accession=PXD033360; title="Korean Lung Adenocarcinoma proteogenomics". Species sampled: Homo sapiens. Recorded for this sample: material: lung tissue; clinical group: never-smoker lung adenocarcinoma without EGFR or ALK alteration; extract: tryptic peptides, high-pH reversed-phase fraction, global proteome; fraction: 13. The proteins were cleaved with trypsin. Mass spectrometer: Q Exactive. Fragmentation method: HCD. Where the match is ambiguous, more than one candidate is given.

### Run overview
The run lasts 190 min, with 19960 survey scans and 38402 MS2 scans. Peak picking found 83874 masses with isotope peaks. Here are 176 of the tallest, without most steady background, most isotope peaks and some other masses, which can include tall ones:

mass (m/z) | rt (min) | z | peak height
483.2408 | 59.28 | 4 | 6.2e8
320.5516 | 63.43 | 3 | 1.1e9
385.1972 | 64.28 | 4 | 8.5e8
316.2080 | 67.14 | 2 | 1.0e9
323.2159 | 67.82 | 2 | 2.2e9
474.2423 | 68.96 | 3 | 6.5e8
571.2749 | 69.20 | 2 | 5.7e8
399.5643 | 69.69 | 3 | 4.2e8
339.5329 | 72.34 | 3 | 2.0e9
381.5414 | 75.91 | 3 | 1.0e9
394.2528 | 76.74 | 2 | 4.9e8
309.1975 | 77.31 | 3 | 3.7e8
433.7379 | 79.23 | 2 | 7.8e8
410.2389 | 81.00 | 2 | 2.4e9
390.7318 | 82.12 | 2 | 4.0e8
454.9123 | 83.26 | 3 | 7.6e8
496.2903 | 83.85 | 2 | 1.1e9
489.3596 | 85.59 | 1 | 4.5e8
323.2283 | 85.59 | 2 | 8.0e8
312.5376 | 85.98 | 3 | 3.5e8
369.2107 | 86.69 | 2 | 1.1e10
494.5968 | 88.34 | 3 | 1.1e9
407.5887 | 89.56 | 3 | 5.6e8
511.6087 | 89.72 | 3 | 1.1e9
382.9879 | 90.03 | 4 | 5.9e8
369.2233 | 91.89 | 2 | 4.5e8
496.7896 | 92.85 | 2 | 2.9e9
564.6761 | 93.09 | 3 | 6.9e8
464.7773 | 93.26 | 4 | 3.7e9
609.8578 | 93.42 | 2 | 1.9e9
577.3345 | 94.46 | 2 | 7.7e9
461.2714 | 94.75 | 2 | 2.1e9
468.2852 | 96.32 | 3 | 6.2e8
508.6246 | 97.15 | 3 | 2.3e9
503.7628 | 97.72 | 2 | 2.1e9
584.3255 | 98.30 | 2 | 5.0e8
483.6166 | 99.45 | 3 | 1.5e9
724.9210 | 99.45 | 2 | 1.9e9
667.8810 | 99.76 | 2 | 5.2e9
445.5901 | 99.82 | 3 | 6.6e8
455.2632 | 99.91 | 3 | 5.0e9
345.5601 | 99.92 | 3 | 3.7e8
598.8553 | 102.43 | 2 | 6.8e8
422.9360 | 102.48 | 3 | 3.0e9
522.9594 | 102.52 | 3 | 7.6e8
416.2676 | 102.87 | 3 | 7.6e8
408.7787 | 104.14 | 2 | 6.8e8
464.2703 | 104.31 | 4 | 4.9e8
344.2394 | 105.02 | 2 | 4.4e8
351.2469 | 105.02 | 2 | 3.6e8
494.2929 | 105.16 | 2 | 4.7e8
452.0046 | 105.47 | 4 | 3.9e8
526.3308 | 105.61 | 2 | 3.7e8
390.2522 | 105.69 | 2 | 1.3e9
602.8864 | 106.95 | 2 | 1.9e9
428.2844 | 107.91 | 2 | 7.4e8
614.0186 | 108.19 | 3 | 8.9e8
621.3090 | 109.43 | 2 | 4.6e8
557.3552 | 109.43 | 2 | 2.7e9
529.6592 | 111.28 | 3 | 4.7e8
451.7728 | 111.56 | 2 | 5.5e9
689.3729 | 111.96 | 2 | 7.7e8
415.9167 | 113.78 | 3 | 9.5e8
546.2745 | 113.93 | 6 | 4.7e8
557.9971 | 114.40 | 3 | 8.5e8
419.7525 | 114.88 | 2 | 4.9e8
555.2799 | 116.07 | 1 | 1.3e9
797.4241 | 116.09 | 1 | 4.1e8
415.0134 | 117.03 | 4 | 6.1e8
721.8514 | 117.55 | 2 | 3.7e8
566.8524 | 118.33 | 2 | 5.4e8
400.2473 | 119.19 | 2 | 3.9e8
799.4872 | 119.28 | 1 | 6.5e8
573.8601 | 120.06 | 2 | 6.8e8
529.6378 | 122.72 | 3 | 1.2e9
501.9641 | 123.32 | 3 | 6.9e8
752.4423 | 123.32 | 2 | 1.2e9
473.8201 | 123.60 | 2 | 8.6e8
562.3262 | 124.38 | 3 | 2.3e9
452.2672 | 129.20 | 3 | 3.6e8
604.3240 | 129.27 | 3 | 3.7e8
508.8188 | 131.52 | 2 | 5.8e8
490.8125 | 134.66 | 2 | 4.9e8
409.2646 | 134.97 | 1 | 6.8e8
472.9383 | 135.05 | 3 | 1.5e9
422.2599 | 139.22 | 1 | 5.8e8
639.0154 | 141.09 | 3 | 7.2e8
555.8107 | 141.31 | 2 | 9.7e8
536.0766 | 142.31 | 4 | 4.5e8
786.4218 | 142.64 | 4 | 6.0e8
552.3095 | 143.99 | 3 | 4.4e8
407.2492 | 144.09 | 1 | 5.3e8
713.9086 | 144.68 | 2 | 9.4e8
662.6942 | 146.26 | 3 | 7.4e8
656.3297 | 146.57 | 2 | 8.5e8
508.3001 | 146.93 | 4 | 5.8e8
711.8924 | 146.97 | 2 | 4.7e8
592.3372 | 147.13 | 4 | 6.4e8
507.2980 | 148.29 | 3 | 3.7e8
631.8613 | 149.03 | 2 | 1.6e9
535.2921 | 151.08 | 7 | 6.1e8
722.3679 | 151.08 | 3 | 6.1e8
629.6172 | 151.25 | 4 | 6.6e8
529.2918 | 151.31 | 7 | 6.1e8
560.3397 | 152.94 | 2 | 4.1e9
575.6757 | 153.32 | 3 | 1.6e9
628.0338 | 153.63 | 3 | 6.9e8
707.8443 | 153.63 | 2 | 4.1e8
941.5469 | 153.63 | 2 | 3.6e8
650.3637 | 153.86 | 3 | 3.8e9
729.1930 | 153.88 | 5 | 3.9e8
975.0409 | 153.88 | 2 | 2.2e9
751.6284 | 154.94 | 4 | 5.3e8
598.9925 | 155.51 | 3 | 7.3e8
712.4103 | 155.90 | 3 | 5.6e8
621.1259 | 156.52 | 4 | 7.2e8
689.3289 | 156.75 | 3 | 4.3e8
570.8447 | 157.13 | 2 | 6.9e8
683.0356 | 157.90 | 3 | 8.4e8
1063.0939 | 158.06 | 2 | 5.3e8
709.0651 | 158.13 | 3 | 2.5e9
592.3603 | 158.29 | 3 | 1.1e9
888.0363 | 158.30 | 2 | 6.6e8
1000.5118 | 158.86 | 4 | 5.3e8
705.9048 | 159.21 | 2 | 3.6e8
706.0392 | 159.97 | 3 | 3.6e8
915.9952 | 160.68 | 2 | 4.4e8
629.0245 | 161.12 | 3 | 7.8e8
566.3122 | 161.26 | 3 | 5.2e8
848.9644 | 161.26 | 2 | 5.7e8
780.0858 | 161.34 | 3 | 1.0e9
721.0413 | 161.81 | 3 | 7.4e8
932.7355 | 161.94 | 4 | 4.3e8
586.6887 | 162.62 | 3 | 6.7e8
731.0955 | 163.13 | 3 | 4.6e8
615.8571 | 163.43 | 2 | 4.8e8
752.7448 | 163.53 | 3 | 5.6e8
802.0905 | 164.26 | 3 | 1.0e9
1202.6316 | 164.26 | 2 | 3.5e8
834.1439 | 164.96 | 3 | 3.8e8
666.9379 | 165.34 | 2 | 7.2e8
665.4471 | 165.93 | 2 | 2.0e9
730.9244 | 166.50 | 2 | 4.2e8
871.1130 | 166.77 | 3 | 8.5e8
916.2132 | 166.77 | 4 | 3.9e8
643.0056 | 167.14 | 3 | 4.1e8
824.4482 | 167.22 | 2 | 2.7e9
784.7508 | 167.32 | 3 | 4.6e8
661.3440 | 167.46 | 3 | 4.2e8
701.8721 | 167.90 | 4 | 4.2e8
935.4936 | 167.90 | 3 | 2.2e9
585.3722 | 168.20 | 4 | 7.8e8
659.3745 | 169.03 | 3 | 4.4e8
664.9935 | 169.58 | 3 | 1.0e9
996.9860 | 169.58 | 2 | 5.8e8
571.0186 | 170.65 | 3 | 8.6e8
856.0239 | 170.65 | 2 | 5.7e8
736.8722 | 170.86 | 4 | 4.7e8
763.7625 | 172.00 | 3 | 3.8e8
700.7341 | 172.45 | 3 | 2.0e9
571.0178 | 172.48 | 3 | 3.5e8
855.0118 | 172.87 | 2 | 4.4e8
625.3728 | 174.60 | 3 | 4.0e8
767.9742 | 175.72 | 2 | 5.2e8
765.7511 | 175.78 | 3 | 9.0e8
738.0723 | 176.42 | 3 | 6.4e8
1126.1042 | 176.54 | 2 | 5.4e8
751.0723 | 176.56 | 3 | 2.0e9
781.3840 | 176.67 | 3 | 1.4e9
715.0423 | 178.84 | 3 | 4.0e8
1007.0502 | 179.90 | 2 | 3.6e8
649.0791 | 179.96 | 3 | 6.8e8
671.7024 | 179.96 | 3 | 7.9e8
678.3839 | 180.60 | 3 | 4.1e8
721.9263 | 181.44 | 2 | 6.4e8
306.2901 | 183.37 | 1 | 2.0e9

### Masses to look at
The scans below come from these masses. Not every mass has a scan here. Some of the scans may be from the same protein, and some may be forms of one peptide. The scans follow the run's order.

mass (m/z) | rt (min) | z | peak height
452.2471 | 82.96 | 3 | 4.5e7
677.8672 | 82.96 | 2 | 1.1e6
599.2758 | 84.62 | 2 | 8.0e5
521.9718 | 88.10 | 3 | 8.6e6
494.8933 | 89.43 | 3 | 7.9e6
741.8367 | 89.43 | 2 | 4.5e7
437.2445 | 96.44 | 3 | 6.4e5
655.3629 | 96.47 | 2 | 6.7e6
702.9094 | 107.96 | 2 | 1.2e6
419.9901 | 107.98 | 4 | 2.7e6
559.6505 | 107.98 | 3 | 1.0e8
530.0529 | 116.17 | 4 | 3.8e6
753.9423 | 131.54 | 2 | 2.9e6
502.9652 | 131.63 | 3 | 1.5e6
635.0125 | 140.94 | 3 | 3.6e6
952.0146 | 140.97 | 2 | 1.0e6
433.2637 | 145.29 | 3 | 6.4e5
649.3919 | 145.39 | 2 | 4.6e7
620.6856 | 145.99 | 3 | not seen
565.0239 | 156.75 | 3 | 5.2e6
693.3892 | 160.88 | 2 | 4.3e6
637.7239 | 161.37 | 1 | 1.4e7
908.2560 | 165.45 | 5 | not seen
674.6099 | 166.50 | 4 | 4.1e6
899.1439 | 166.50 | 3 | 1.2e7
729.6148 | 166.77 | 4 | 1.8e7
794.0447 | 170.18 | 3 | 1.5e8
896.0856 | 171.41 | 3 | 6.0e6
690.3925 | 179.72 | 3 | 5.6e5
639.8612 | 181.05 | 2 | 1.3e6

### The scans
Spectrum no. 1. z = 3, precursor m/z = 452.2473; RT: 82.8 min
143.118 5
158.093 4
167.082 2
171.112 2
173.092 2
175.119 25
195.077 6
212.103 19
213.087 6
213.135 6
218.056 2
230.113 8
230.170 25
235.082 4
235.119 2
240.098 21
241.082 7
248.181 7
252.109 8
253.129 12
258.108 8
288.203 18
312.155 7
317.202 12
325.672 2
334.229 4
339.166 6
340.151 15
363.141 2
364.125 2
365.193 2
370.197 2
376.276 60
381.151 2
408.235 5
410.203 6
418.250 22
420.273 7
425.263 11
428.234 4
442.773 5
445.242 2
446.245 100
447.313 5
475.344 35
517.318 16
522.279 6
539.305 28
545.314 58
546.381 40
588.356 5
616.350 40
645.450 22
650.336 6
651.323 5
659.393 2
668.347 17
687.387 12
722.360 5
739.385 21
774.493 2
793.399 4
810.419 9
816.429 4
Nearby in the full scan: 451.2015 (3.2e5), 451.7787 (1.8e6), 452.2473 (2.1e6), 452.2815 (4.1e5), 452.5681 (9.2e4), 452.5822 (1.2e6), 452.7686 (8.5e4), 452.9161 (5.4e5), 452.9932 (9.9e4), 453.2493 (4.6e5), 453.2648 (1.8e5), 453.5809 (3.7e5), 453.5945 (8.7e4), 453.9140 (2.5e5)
Sequences that fit:
1) [+229.1629]-SEVAAENHLR, probability 0.99
Source protein: Protein disulfide-isomerase A5 (PDIA5, Q14554)
Explained peaks:
143.118 internal VA-CO
158.093 y1-NH3
171.112 internal VA
175.119 y1
213.135 y3(2+)
230.170 tag ion
252.109 internal NH
288.203 y2
317.202 b1
325.672 y5-H2O(2+)
363.141 internal ENH-H2O
365.193 internal NHL
370.197 y6(2+)
381.151 internal ENH
408.235 y3-NH3
418.250 a2
425.263 y3
428.234 b2-H2O
446.245 b2
517.318 a3
522.279 y4-NH3
539.305 y4
545.314 b3
588.356 a4
616.350 b4
650.336 y5-H2O
651.323 y5-NH3
659.393 a5
668.347 y5
687.387 b5
722.360 y6-NH3
739.385 y6
793.399 y7-NH3
810.419 y7
816.429 b6

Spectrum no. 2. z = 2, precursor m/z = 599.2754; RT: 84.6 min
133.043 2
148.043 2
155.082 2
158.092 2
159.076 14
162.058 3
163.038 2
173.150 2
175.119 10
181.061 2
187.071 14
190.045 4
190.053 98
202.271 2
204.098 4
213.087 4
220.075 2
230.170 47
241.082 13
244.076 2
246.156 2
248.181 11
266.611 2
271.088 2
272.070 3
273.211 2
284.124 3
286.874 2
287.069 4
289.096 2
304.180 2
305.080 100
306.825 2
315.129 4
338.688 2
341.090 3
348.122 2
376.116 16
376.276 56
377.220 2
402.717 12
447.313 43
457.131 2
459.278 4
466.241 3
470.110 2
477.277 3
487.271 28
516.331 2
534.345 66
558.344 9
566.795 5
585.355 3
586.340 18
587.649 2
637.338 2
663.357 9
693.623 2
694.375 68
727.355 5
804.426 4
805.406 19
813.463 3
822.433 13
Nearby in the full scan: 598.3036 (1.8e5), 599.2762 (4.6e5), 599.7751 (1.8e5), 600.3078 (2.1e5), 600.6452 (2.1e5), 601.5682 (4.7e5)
Sequences that fit:
1) [+42.0106]-M[+15.9949]DAQC[+57.0215]SAK[+229.1629], probability 0.99
Source protein: Choline-phosphate cytidylyltransferase A (PCYT1A, P49585)
Explained peaks:
133.043 immonium C(cam)
159.076 internal SA
162.058 a1
187.071 internal DA
190.053 b1
230.170 tag ion
241.082 b2-CH4SO
287.069 b2-H2O
289.096 internal QC[+57.0215]
305.080 b2
315.129 internal DAQ
338.688 y4-H2O(2+)
348.122 a3
376.116 b3
376.276 y1
402.717 y5-H2O(2+)
447.313 y2
516.331 y3-H2O
534.345 y3
694.375 y4
804.426 y5-H2O
805.406 y5-NH3
822.433 y5

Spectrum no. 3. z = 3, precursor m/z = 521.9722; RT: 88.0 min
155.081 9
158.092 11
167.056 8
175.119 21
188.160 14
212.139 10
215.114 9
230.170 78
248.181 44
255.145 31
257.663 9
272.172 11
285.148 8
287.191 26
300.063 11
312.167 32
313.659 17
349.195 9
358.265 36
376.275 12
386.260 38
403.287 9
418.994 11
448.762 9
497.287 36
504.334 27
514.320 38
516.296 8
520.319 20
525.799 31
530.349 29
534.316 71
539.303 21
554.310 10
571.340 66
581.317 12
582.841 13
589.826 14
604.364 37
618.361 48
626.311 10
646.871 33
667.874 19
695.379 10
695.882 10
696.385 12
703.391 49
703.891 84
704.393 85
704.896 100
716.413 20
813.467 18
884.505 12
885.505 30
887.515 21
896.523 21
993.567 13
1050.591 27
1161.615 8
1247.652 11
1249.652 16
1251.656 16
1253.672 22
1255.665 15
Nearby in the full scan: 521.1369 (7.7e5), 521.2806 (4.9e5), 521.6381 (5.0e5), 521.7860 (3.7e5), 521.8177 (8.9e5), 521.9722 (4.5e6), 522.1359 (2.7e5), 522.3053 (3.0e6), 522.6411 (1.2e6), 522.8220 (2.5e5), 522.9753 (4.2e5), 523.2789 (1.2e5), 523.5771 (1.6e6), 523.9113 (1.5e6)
Sequences that fit:
1) [+229.1629]-PGPPGK[+229.1629]DGAPGR, probability 0.40
Explained peaks:
158.092 y1-NH3
175.119 y1
215.114 y2-NH3
230.170 tag ion
312.167 y3-NH3
516.296 precursor-NH3(3+)
582.841 b8(2+)
618.361 b9(2+)

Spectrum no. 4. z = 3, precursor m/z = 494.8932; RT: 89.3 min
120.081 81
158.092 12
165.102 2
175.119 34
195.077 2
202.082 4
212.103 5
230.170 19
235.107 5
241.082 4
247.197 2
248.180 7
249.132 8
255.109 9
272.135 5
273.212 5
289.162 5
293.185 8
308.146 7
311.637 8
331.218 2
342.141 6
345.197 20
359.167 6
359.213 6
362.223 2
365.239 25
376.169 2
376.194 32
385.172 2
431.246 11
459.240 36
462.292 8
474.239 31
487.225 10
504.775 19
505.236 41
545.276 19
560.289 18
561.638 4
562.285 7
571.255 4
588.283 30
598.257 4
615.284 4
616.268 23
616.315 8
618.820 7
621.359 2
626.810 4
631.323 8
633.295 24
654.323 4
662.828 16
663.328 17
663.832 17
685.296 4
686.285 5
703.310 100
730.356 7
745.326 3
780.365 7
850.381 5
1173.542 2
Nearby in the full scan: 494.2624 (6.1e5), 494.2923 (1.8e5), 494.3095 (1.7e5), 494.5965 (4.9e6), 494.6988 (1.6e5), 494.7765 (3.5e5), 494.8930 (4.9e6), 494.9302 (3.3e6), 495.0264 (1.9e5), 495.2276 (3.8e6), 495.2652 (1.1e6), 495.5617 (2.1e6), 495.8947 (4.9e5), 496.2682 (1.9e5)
Sequences that fit:
1) [+229.1629]-DNEDFQESNR, probability 0.99
Source protein: Ceruloplasmin (CP, P00450)
Explained peaks:
120.081 immonium F
158.092 y1-NH3
175.119 y1
202.082 internal SN
230.170 tag ion
272.135 y2-NH3
289.162 y2
308.146 y5-H2O(2+)
345.197 b1
359.167 y3-NH3
376.194 y3
431.246 a2
459.240 b2
487.225 y4-H2O
505.236 y4
560.289 a3
571.255 b3-NH3
588.283 b3
615.284 y5-H2O
616.268 y5-NH3
633.295 y5
685.296 b4-H2O
686.285 b4-NH3
703.310 b4
780.365 y6
850.381 b5

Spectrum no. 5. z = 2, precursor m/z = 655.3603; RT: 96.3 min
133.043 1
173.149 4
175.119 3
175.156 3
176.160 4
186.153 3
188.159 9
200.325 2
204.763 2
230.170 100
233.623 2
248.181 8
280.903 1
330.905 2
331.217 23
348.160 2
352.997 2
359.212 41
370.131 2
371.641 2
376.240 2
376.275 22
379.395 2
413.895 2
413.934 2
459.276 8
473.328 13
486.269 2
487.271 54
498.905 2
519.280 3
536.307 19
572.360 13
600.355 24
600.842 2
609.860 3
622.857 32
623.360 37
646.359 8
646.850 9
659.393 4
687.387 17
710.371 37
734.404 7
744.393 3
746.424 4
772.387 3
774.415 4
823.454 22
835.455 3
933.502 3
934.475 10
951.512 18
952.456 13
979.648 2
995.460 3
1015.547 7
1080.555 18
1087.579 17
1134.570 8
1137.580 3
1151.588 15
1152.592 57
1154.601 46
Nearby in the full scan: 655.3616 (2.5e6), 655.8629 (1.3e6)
Sequences that fit:
1) [+229.1629]-EQLSSC[+57.0215]K[+229.1629], probability 0.99
Source protein: Uncharacterized protein C11orf96 (C11orf96, Q7Z7L8)
Explained peaks:
133.043 immonium C(cam)
230.170 tag ion
331.217 a1
359.212 b1
376.275 y1
459.276 a2
487.271 b2
519.280 y2-NH3
536.307 y2
572.360 a3
600.355 b3
646.359 precursor-H2O(2+)
646.850 precursor-NH3(2+)
659.393 a4
687.387 b4
710.371 y4
746.424 a5
774.415 b5
823.454 y5
933.502 y6-H2O
951.512 y6

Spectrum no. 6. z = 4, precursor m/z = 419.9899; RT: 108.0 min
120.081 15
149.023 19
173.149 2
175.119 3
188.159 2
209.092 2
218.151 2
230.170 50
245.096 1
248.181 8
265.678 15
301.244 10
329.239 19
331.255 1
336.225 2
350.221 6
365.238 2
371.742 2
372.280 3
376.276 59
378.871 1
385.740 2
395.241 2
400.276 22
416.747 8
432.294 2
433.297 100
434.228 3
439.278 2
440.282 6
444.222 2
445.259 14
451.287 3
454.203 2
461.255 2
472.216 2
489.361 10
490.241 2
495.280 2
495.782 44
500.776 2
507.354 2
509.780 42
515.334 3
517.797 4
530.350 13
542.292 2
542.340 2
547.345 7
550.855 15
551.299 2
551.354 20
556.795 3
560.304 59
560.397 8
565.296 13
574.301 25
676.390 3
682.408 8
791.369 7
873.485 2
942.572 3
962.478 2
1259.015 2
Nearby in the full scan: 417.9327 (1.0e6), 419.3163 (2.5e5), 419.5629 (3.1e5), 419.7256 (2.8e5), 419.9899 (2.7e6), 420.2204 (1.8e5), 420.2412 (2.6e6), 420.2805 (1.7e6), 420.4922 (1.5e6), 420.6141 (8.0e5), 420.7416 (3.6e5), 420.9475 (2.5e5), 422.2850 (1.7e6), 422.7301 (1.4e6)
Sequences that fit:
1) [+229.1629]-VAFERGEEPGK[+229.1629], probability 0.99
Source protein: ATP-dependent RNA helicase A (DHX9, Q08211)
Explained peaks:
120.081 immonium F
230.170 tag ion
265.678 y3(2+)
301.244 a1
329.239 b1
372.280 a2
376.276 y1
400.276 b2
416.747 b5(2+)
433.297 y2
445.259 b6(2+)
472.216 internal ERGE
490.241 internal FERG
500.776 b7-H2O(2+)
509.780 b7(2+)
530.350 y3
547.345 b3
556.795 y8-H2O(2+)
565.296 b8-H2O(2+)
574.301 b8(2+)
676.390 b4

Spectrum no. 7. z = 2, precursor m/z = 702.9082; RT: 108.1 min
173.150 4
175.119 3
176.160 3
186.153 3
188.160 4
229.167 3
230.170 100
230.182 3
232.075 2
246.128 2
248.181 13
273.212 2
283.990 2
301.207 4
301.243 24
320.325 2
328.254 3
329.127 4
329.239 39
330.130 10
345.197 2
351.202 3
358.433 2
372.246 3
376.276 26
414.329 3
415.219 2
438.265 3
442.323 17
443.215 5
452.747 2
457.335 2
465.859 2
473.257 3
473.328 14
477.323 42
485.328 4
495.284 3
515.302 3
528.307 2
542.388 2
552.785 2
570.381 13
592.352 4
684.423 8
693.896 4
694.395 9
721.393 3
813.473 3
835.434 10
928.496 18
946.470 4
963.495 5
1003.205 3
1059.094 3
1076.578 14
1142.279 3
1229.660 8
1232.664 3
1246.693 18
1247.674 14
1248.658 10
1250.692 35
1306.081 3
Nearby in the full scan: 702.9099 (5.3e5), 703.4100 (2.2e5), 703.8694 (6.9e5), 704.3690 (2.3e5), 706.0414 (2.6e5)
Sequences that fit:
1) [+229.1629]-VLQNEDTK[+229.1629], probability 0.99
Source protein: Ceruloplasmin (CP, P00450)
Explained peaks:
230.170 tag ion
301.243 a1
329.239 b1
376.276 y1
414.329 a2
442.323 b2
477.323 y2
542.388 a3
570.381 b3
592.352 y3
684.423 b4
693.896 precursor-H2O(2+)
694.395 precursor-NH3(2+)
721.393 y4
813.473 b5
835.434 y5
928.496 b6
946.470 y6-NH3
963.495 y6
1076.578 y7

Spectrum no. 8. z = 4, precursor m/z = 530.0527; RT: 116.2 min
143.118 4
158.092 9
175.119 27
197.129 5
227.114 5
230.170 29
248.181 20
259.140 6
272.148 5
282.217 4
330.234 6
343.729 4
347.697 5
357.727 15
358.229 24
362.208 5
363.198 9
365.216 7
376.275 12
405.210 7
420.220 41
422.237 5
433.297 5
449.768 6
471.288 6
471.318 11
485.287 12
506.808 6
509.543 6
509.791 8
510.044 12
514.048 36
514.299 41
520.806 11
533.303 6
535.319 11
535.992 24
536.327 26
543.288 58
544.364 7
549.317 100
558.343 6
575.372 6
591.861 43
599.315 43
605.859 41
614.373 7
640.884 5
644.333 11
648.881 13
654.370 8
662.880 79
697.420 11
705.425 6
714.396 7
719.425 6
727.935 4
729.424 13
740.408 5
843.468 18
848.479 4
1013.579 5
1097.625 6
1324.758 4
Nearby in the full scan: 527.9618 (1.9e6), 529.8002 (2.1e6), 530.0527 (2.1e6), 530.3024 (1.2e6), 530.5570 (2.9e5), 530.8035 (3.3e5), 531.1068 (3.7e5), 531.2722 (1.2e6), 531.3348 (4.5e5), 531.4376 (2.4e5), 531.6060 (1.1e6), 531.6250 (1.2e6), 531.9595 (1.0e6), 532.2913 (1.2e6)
Sequences that fit:
1) [+229.1629]-QISRPSAAGINLM[+15.9949]IGSTR, probability 0.90
Source protein: ATP-dependent RNA helicase A (DHX9, Q08211)
Explained peaks:
158.092 y1-NH3
175.119 y1
230.170 tag ion
259.140 y2-NH3
330.234 a1
357.727 b4(2+)
358.229 b1
363.198 y3
420.220 y4
449.768 b6(2+)
485.287 b7(2+)
514.048 precursor-CH4SO(4+)
514.299 precursor-CH4SO(4+) isotope
520.806 b8(2+)
533.303 y5
549.317 b9(2+)
558.343 b3
605.859 b10(2+)
654.370 b11-NH3(2+)
662.880 b11(2+)
697.420 b4-NH3
719.425 b12(2+)
729.424 y7-CH4SO
843.468 y8-CH4SO
1013.579 y10-CH4SO
1097.625 b9
1324.758 b11

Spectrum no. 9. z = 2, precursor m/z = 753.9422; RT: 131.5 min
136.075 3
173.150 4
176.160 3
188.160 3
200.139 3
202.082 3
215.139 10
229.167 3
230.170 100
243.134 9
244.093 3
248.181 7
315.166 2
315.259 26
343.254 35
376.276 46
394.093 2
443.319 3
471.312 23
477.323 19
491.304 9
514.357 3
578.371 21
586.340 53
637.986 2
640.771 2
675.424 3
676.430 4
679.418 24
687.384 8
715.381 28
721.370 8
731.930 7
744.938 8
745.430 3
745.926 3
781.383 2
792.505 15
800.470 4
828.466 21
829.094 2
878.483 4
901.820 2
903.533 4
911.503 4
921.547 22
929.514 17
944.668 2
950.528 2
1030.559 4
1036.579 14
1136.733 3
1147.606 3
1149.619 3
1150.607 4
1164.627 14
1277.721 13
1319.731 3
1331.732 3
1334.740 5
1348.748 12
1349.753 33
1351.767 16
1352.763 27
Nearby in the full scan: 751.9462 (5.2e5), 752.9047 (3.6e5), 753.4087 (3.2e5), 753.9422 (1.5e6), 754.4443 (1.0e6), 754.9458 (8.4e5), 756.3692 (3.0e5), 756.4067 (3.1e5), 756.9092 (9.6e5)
Sequences that fit:
1) [+229.1629]-LQDELTTTK[+229.1629], probability 0.99
Source protein: Protein phosphatase 1 regulatory subunit 21 (PPP1R21, Q6ZMI0)
Explained peaks:
215.139 internal LT
230.170 tag ion
243.134 internal EL
244.093 internal QD
315.259 a1
343.254 b1
376.276 y1
443.319 a2
471.312 b2
477.323 y2
578.371 y3
586.340 b3
679.418 y4
687.384 a4
715.381 b4
744.938 precursor-H2O(2+)
745.430 precursor-NH3(2+)
745.926 precursor-NH3(2+) isotope
792.505 y5
800.470 a5
828.466 b5
903.533 y6-H2O
911.503 b6-H2O
921.547 y6
929.514 b6
1030.559 b7
1036.579 y7
1147.606 y8-NH3
1164.627 y8

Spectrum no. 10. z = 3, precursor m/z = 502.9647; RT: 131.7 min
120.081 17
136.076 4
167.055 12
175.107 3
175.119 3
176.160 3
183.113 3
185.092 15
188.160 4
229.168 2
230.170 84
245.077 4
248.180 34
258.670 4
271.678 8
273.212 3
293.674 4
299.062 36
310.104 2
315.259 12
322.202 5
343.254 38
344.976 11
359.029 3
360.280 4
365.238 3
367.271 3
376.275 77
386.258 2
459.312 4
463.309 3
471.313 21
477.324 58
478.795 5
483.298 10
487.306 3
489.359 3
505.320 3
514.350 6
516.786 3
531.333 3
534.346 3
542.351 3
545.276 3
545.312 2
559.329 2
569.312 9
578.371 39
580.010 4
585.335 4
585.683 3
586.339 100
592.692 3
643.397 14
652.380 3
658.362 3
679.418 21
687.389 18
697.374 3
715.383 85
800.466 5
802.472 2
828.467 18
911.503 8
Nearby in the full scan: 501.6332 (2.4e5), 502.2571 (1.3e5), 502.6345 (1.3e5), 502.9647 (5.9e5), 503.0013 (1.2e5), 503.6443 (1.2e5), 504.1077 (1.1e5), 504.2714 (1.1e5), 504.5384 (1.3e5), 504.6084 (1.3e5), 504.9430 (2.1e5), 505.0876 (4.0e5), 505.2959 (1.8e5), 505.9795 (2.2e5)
The same neutral mass as scan 9, in a different charge state and at about the same time. Recurring here: that scan's b2, b3, b4, b5, y1, y2, y3 and y4.
Sequences that fit:
1) [+229.1629]-LQDELTTTK[+229.1629], probability 0.99
Source protein: Protein phosphatase 1 regulatory subunit 21 (PPP1R21, Q6ZMI0)
Explained peaks:
230.170 tag ion
245.077 internal DE
315.259 a1
343.254 b1
376.275 y1
459.312 y2-H2O
471.313 b2
477.324 y2
569.312 b3-NH3
578.371 y3
586.339 b3
679.418 y4
687.389 a4
697.374 b4-H2O
715.383 b4
800.466 a5
828.467 b5
911.503 b6-H2O

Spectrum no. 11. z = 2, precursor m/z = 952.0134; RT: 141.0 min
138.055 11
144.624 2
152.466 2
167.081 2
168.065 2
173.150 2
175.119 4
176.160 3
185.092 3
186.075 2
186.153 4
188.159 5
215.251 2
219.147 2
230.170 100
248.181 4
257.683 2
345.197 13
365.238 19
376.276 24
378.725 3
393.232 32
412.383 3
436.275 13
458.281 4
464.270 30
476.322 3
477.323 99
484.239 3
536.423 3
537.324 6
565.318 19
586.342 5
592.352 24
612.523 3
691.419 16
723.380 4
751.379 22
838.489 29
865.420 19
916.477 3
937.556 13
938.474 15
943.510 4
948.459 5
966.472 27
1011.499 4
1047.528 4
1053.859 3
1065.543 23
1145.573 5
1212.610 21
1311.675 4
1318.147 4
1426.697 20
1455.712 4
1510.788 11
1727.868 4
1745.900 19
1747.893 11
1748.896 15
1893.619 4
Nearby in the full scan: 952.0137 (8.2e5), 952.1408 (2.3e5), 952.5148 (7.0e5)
Sequences that fit:
1) [+229.1629]-YATGENTVFVDTK[+229.1629], probability 0.99
Source protein: Oxysterol-binding protein-related protein 9 (OSBPL9, Q96SU4)
Explained peaks:
230.170 tag ion
365.238 a1
376.276 y1
393.232 b1
436.275 a2
464.270 b2
477.323 y2
537.324 a3
565.318 b3
592.352 y3
691.419 y4
751.379 b5
838.489 y5
865.420 b6
937.556 y6
938.474 a7
943.510 precursor-NH3(2+)
948.459 b7-H2O
966.472 b7
1047.528 b8-H2O
1065.543 b8
1212.610 b9
1311.675 b10
1426.697 b11
1510.788 y12

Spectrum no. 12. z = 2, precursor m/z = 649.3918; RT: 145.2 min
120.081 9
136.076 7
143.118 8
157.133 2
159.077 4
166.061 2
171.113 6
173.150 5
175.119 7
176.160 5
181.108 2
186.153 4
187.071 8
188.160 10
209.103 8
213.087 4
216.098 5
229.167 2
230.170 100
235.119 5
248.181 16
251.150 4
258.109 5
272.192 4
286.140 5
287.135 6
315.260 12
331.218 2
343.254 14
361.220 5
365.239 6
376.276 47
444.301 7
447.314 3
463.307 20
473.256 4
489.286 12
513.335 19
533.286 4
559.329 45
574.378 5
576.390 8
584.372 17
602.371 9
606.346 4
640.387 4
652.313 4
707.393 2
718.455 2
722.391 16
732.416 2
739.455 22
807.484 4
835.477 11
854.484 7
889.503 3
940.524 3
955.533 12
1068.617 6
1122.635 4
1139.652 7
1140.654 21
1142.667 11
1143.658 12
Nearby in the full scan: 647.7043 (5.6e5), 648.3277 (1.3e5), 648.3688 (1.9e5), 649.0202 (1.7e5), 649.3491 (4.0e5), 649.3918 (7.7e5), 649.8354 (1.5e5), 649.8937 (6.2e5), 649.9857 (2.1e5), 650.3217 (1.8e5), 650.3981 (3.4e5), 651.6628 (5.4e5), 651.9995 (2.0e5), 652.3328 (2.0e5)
Sequences that fit:
1) [+229.1629]-LTDYISK[+229.1629], probability 0.99
Source protein: PRA1 family protein 3 (ARL6IP5, O75915)
Explained peaks:
136.076 immonium Y
230.170 tag ion
315.260 a1
343.254 b1
376.276 y1
444.301 b2
463.307 y2
559.329 b3
576.390 y3
640.387 precursor-H2O(2+)
722.391 b4
739.455 y4
807.484 a5
835.477 b5
854.484 y5
955.533 y6

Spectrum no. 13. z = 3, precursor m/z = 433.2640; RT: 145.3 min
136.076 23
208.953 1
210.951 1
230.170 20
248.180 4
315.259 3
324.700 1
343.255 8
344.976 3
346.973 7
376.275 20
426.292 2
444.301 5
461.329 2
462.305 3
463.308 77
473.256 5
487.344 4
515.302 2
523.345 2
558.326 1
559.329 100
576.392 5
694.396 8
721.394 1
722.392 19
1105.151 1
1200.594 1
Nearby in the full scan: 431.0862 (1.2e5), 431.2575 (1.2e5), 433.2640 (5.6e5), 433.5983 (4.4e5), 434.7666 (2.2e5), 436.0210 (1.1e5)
The same neutral mass as scan 12, in a different charge state and at about the same time. Recurring here: scan 12's b1, b2, b3, b4, y1, y2 and y3.
Sequences that fit:
1) [+229.1629]-LTDYISK[+229.1629], probability 0.98
Source protein: PRA1 family protein 3 (ARL6IP5, O75915)
Explained peaks:
136.076 immonium Y
230.170 tag ion
315.259 a1
343.255 b1
376.275 y1
426.292 b2-H2O
444.301 b2
463.308 y2
559.329 b3
576.392 y3
694.396 a4
722.392 b4

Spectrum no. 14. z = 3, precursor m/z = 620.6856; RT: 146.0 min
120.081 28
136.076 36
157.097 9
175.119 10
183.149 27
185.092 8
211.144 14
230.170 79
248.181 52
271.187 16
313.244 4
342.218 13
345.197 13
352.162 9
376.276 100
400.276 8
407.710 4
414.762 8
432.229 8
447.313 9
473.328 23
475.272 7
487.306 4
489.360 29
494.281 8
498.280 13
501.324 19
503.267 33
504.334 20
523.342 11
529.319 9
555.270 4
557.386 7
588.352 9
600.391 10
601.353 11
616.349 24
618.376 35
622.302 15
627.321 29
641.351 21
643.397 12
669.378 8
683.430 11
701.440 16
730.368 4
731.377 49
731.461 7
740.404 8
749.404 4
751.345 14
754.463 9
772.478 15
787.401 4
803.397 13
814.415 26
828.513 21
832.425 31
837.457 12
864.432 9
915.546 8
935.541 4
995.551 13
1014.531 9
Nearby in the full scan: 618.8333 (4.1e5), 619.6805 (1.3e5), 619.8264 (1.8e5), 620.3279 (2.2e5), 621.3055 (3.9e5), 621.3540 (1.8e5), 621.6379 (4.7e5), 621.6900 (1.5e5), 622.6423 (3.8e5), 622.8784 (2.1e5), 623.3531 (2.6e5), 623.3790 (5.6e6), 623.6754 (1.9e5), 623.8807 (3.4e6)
Sequences that fit:
1) [+229.1629]-DSAIDTISPLNQK[+229.1629], probability 0.99
Source protein: Protein phosphatase 1 regulatory subunit 21 (PPP1R21, Q6ZMI0)
Explained peaks:
230.170 tag ion
345.197 b1
376.276 y1
414.762 y5(2+)
432.229 b2
475.272 a3
487.306 y2-NH3
503.267 b3
504.334 y2
588.352 a4
601.353 y3-NH3
616.349 b4
618.376 y3
731.377 b5
731.461 y4
814.415 b6-H2O
828.513 y5
832.425 b6
915.546 y6
1014.531 b8-H2O

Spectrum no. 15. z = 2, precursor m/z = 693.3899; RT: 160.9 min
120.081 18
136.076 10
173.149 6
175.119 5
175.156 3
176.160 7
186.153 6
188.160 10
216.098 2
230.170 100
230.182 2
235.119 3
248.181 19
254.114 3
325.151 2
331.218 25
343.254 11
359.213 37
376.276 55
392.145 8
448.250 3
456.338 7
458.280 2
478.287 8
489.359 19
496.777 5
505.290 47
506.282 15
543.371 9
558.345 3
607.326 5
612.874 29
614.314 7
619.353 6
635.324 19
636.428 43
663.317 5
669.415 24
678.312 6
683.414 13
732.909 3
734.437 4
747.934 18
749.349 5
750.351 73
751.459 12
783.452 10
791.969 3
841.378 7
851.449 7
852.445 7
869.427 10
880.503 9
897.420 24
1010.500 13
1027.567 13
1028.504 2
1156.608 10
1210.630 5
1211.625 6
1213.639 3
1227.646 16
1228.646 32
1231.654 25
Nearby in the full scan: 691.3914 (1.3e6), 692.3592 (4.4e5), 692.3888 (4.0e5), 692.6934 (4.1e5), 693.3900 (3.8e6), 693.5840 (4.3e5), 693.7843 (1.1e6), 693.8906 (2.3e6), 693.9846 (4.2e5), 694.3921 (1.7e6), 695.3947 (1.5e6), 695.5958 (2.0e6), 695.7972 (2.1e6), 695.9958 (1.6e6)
Sequences that fit:
1) [+229.1629]-EFEDFLK[+229.1629], probability 0.99
Source protein: Proline-serine-threonine phosphatase-interacting protein 2 (PSTPIP2, Q9H939)
Explained peaks:
120.081 immonium F
230.170 tag ion
331.218 a1
359.213 b1
376.276 y1
392.145 internal FED
478.287 a2
489.359 y2
506.282 b2
607.326 a3
635.324 b3
636.428 y3
750.351 b4
751.459 y4
869.427 a5
880.503 y5
897.420 b5
1010.500 b6
1027.567 y6

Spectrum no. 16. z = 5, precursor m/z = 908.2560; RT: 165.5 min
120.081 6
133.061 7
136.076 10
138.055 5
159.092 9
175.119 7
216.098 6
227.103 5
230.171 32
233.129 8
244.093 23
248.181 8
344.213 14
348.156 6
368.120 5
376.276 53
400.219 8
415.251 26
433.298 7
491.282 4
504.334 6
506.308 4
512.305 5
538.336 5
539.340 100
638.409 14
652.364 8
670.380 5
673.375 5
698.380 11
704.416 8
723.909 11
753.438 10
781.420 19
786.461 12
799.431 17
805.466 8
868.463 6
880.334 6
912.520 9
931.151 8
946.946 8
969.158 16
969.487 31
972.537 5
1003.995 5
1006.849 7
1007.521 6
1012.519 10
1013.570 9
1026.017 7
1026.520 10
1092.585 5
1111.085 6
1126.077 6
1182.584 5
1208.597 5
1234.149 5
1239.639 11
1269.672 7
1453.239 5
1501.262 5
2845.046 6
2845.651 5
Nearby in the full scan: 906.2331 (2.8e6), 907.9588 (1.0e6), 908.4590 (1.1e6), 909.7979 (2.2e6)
Sequences that fit:
1) [+229.1629]-NAPWTLTPEFLAEHRIDFVAHDDIPYSSAGSDDVYK[+229.1629] via the M+2 peak, probability 0.99
Source protein: Choline-phosphate cytidylyltransferase A (PCYT1A, P49585)
Explained peaks:
120.081 immonium F
136.076 immonium Y
159.092 immonium W
216.098 internal SAG
227.103 internal PE
230.171 tag ion
344.213 b1
348.156 internal PYS
368.120 internal HDD
376.276 y1
415.251 b2
512.305 b3
539.340 y2
638.409 y3
698.380 b4
753.438 y4
781.420 b5-H2O
799.431 b5
868.463 y5
912.520 b6
969.158 b23(3+)
969.487 b23(3+) isotope
1006.849 b24(3+)
1012.519 y7
1013.570 b7
1111.085 b17(2+)
1208.597 y30(3+)
1234.149 b19(2+)
1269.672 b20(2+)
1453.239 b23(2+)
1501.262 b24-NH3(2+)

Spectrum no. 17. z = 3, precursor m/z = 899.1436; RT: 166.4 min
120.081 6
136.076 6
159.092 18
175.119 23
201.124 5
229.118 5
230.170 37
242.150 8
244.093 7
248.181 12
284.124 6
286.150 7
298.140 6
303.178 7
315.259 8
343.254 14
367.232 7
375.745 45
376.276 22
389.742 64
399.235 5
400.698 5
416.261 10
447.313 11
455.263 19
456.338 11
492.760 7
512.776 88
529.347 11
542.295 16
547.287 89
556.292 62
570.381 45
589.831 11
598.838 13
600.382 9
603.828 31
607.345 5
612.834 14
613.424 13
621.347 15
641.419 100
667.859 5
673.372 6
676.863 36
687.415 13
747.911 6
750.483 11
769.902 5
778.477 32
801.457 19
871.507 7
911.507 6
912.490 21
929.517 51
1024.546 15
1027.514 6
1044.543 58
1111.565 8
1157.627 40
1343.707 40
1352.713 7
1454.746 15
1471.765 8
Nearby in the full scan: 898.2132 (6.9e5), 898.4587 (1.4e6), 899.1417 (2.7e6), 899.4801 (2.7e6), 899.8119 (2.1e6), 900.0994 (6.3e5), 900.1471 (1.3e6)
Sequences that fit:
1) [+229.1629]-ILNAHMDSLQWIDQNSALLQR, probability 0.99
Source protein: Nuclear pore glycoprotein p62 (NUP62, P37198)
Explained peaks:
159.092 immonium W
175.119 y1
201.124 internal SL
229.118 internal ID
230.170 tag ion
242.150 internal LQ
244.093 internal DQ
286.150 y2-NH3
303.178 y2
315.259 a1
343.254 b1
389.742 b5(2+)
399.235 y3-NH3
416.261 y3
455.263 b6(2+)
456.338 b2
512.776 b7(2+)
529.347 y4
547.287 b8-H2O(2+)
556.292 b8(2+)
570.381 b3
600.382 y5
603.828 b9-H2O(2+)
612.834 b9(2+)
613.424 a4
641.419 b4
667.859 b10-H2O(2+)
676.863 b10(2+)
687.415 y6
750.483 a5
769.902 b11(2+)
778.477 b5
801.457 y7
911.507 y8-H2O
912.490 y8-NH3
929.517 y8
1024.546 b7
1027.514 y9-NH3
1044.543 y9
1157.627 y10
1343.707 y11
1352.713 b10
1454.746 y12-NH3
1471.765 y12

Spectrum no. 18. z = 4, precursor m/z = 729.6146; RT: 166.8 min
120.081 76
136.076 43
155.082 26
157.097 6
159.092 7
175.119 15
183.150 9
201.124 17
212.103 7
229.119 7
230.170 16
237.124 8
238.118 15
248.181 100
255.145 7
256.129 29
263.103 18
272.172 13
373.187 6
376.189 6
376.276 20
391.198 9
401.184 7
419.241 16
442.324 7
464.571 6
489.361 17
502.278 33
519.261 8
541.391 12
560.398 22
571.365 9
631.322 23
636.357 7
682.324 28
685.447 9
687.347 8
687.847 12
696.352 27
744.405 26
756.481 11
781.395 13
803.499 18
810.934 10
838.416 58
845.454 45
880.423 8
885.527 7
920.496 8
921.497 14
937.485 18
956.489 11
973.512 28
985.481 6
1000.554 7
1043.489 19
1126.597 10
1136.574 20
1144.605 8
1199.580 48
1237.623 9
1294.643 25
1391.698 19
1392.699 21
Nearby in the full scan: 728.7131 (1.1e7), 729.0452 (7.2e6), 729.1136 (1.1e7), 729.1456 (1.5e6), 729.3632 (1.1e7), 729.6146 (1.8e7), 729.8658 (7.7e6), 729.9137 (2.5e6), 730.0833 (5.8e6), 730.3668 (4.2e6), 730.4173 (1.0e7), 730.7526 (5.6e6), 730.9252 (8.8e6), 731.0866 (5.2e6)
Sequences that fit:
1) [+229.1629]-GVYSSDVFDIFPGTYQTLEM[+15.9949]FPR via the M+1 peak, probability 0.60
2) [+229.1629]-GVYSSDVFDIFP[+15.9949]GTYQTLEMFPR via the M+1 peak, probability 0.25
Localization is not certain.
Source protein: Ceruloplasmin (CP, P00450)
Explained peaks (top candidate):
120.081 immonium F
136.076 immonium Y
175.119 y1
230.170 tag ion
238.118 internal PGT-H2O
255.145 y2-NH3
256.129 internal PGT
272.172 y2
376.189 internal FDI
419.241 y3
502.278 y4-CH4SO
519.261 y8(2+)
631.322 y5-CH4SO
636.357 b4
744.405 y6-CH4SO
838.416 b6
845.454 y7-CH4SO
937.485 b7
973.512 y8-CH4SO
1136.574 y9-CH4SO
1199.580 b9
1237.623 y10-CH4SO
1294.643 b10-H2O
1391.698 y12-CH4SO
1392.699 y12-CH4SO isotope

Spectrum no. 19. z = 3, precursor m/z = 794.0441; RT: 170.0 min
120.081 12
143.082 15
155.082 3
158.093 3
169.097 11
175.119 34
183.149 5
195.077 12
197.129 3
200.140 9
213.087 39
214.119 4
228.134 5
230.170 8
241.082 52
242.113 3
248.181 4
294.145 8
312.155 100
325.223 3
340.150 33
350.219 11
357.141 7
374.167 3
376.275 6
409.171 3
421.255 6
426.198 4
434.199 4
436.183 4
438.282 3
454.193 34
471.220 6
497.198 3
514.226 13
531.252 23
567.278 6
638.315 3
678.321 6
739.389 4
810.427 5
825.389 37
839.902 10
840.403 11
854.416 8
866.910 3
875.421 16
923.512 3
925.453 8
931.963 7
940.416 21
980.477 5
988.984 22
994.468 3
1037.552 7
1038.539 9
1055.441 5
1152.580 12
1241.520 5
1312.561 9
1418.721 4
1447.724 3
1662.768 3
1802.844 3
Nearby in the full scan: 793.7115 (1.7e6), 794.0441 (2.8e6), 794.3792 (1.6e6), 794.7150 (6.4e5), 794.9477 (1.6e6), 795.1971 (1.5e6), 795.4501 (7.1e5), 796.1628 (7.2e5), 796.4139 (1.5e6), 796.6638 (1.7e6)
Sequences that fit:
1) [+42.0106]-M[+15.9949]DVNIAPLRAWDDFFPGSDR, probability 0.90
Source protein: PRA1 family protein 3 (ARL6IP5, O75915)
Explained peaks:
120.081 immonium F
158.093 y1-NH3
175.119 y1
241.082 b2-CH4SO
242.113 internal PGS
340.150 b3-CH4SO
357.141 internal PGSD
434.199 y4
438.282 internal APLR
454.193 b4-CH4SO
514.226 y5-NH3
531.252 y5
567.278 b5-CH4SO
638.315 b6-CH4SO
678.321 y6
739.389 internal PLRAWD
825.389 y7
839.902 y14(2+)
840.403 y14(2+) isotope
866.910 y15-NH3(2+)
875.421 y15(2+)
931.963 y16(2+)
940.416 y8
980.477 y17-NH3(2+)
988.984 y17(2+)
1055.441 y9
1241.520 y10
1312.561 y11

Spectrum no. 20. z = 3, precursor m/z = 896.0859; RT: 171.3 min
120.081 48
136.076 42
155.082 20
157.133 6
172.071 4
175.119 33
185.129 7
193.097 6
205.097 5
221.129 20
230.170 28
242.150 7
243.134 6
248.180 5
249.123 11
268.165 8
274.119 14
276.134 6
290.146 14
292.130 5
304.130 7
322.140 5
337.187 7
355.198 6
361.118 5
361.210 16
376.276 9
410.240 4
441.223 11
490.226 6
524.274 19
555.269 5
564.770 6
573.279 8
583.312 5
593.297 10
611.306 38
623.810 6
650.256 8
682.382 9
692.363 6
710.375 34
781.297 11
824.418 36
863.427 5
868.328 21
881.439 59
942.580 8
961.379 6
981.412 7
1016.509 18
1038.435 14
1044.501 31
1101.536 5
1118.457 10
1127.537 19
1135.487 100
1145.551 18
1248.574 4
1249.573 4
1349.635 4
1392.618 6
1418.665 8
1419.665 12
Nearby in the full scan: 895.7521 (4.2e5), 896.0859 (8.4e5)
Sequences that fit:
1) [+229.1629]-MYSVNGYTFGSLPGLSMC[+57.0215]AEDR via the M+2 peak, probability 0.99
Source protein: Ceruloplasmin (CP, P00450)
Explained peaks:
120.081 immonium F
136.076 immonium Y
155.082 internal PG
172.071 internal NG
175.119 y1
205.097 internal FG
221.129 internal TF-CO
230.170 tag ion
249.123 internal TF
268.165 internal LPG
274.119 internal FGS-H2O
290.146 y2
292.130 internal FGS
304.130 internal GYT-H2O
322.140 internal GYT
355.198 internal GSLP
361.118 internal C[+57.0215]AE
361.210 b1
490.226 y4
524.274 b2
583.312 a3
593.297 b3-H2O
611.306 b3
650.256 y5
682.382 a4
692.363 b4-H2O
710.375 b4
781.297 y6
824.418 b5
863.427 b6-H2O
868.328 y7
881.439 b6
981.412 y8
1016.509 a7
1038.435 y9
1044.501 b7
1118.457 y10-NH3
1127.537 b8-H2O
1135.487 y10
1145.551 b8
1248.574 y11
1249.573 y11 isotope
1349.635 b10
1392.618 y13
1418.665 b11-H2O
1419.665 b11-H2O isotope

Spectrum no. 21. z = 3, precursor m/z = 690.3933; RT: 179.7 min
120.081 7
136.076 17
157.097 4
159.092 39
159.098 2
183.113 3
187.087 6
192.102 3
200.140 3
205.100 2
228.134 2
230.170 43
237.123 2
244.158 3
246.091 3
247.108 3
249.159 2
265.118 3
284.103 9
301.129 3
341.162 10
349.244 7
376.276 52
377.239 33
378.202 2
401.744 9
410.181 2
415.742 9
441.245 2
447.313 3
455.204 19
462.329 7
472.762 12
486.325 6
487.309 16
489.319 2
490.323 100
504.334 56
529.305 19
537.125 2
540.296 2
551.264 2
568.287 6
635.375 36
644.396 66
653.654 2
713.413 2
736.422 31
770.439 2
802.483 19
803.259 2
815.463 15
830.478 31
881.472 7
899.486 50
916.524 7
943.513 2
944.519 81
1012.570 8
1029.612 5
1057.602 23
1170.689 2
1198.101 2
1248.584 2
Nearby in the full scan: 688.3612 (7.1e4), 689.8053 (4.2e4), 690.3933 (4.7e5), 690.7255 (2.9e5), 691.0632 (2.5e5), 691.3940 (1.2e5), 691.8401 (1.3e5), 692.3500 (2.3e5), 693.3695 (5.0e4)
Sequences that fit:
1) [+229.1629]-FLPGWNLIYTMQK[+229.1629], probability 0.99
Source protein: ATP-dependent RNA helicase A (DHX9, Q08211)
Explained peaks:
120.081 immonium F
136.076 immonium Y
159.092 immonium W
200.140 internal NL-CO
228.134 internal NL
230.170 tag ion
237.123 internal YT-CO
244.158 y2-NH3(2+)
247.108 internal YT-H2O
265.118 internal YT
301.129 internal WN
341.162 internal PGW
349.244 a1
376.276 y1
377.239 b1
378.202 internal IYT
441.245 y5-H2O(2+)
455.204 internal PGWN
462.329 a2
486.325 y2-H2O
487.309 y2-NH3
490.323 b2
504.334 y2
568.287 internal PGWNL
635.375 y3
644.396 b4
736.422 y4
802.483 a5
830.478 b5
881.472 y5-H2O
899.486 y5
916.524 a6
944.519 b6
1012.570 y6
1029.612 a7
1057.602 b7
1170.689 b8

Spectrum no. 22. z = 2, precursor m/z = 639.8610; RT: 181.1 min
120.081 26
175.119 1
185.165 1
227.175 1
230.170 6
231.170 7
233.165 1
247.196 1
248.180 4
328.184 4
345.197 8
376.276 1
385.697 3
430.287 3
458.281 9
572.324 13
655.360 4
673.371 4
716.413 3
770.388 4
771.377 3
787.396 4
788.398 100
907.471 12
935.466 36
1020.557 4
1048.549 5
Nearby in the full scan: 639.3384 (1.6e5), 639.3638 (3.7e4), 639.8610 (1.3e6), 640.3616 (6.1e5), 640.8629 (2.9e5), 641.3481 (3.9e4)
Sequences that fit:
1) [+229.1629]-DINTDFLLV, probability 0.99
Source protein: ATP-dependent RNA helicase A (DHX9, Q08211)
Explained peaks:
120.081 immonium F
227.175 internal LL
230.170 tag ion
231.170 y2
345.197 b1
430.287 a2
458.281 b2
572.324 b3
655.360 b4-H2O
673.371 b4
770.388 b5-H2O
771.377 b5-NH3
788.398 b5
907.471 a6
935.466 b6
1020.557 a7
1048.549 b7

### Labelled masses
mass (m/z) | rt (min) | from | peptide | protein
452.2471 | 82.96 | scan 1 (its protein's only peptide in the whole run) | [+229.1629]-SEVAAENHLR | PDIA5 (rests on one peptide)
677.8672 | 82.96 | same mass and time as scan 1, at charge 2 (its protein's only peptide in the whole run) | [+229.1629]-SEVAAENHLR | PDIA5 (rests on one peptide)
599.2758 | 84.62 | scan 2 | [+42.0106]-M[+15.9949]DAQC[+57.0215]SAK[+229.1629] | PCYT1A
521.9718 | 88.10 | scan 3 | [+229.1629]-PGPPGK[+229.1629]DGAPGR (only a guess) | -
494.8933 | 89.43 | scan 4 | [+229.1629]-DNEDFQESNR | CP
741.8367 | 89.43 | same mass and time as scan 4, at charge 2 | [+229.1629]-DNEDFQESNR | CP
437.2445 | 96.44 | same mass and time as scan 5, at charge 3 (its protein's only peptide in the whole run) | [+229.1629]-EQLSSC[+57.0215]K[+229.1629] | C11orf96 (rests on one peptide)
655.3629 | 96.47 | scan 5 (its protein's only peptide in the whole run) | [+229.1629]-EQLSSC[+57.0215]K[+229.1629] | C11orf96 (rests on one peptide)
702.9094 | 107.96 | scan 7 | [+229.1629]-VLQNEDTK[+229.1629] | CP
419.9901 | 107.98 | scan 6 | [+229.1629]-VAFERGEEPGK[+229.1629] | DHX9
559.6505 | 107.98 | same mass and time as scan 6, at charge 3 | [+229.1629]-VAFERGEEPGK[+229.1629] | DHX9
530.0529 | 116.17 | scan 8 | [+229.1629]-QISRPSAAGINLM[+15.9949]IGSTR | DHX9
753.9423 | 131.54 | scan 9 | [+229.1629]-LQDELTTTK[+229.1629] | PPP1R21
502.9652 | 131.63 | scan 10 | [+229.1629]-LQDELTTTK[+229.1629] | PPP1R21
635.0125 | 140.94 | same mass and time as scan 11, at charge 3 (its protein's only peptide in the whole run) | [+229.1629]-YATGENTVFVDTK[+229.1629] | OSBPL9 (rests on one peptide)
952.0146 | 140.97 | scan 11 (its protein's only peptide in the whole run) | [+229.1629]-YATGENTVFVDTK[+229.1629] | OSBPL9 (rests on one peptide)
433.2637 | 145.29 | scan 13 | [+229.1629]-LTDYISK[+229.1629] | ARL6IP5
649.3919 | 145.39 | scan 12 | [+229.1629]-LTDYISK[+229.1629] | ARL6IP5
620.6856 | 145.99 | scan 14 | [+229.1629]-DSAIDTISPLNQK[+229.1629] | PPP1R21
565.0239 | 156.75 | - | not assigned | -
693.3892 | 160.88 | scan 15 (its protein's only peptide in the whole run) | [+229.1629]-EFEDFLK[+229.1629] | PSTPIP2 (rests on one peptide)
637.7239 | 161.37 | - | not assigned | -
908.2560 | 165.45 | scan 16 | [+229.1629]-NAPWTLTPEFLAEHRIDFVAHDDIPYSSAGSDDVYK[+229.1629] via the M+2 peak | PCYT1A
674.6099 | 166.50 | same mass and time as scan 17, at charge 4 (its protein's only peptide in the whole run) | [+229.1629]-ILNAHMDSLQWIDQNSALLQR | NUP62 (rests on one peptide)
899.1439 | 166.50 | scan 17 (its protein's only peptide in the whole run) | [+229.1629]-ILNAHMDSLQWIDQNSALLQR | NUP62 (rests on one peptide)
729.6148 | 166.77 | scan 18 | [+229.1629]-GVYSSDVFDIFPGTYQTLEM[+15.9949]FPR via the M+1 peak (site uncertain) | CP
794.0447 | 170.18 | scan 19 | [+42.0106]-M[+15.9949]DVNIAPLRAWDDFFPGSDR | ARL6IP5
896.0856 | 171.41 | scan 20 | [+229.1629]-MYSVNGYTFGSLPGLSMC[+57.0215]AEDR via the M+2 peak | CP
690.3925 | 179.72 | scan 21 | [+229.1629]-FLPGWNLIYTMQK[+229.1629] | DHX9
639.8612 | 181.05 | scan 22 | [+229.1629]-DINTDFLLV | DHX9

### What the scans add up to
- Scans 2 and 16: 2 peptides of Choline-phosphate cytidylyltransferase A (PCYT1A, P49585). These scans cover residues 1-8 and 148-183 of its 367 residues.
- Scans 4, 7, 18 and 20: 4 peptides of Ceruloplasmin (CP, P00450). These scans cover residues 249-280, 1009-1031 and 1056-1063 of its 1065 residues.
- Scans 6, 8, 21 and 22: 4 peptides of ATP-dependent RNA helicase A (DHX9, Q08211). These scans cover residues 457-467, 517-525, 656-668 and 1137-1154 of its 1270 residues.
- Scans 9, 10 and 14: 2 peptides of Protein phosphatase 1 regulatory subunit 21 (PPP1R21, Q6ZMI0). These scans cover residues 287-299 and 727-735 of its 780 residues.
- Scans 12, 13 and 19: 2 peptides of PRA1 family protein 3 (ARL6IP5, O75915). These scans cover residues 1-20 and 179-185 of its 188 residues.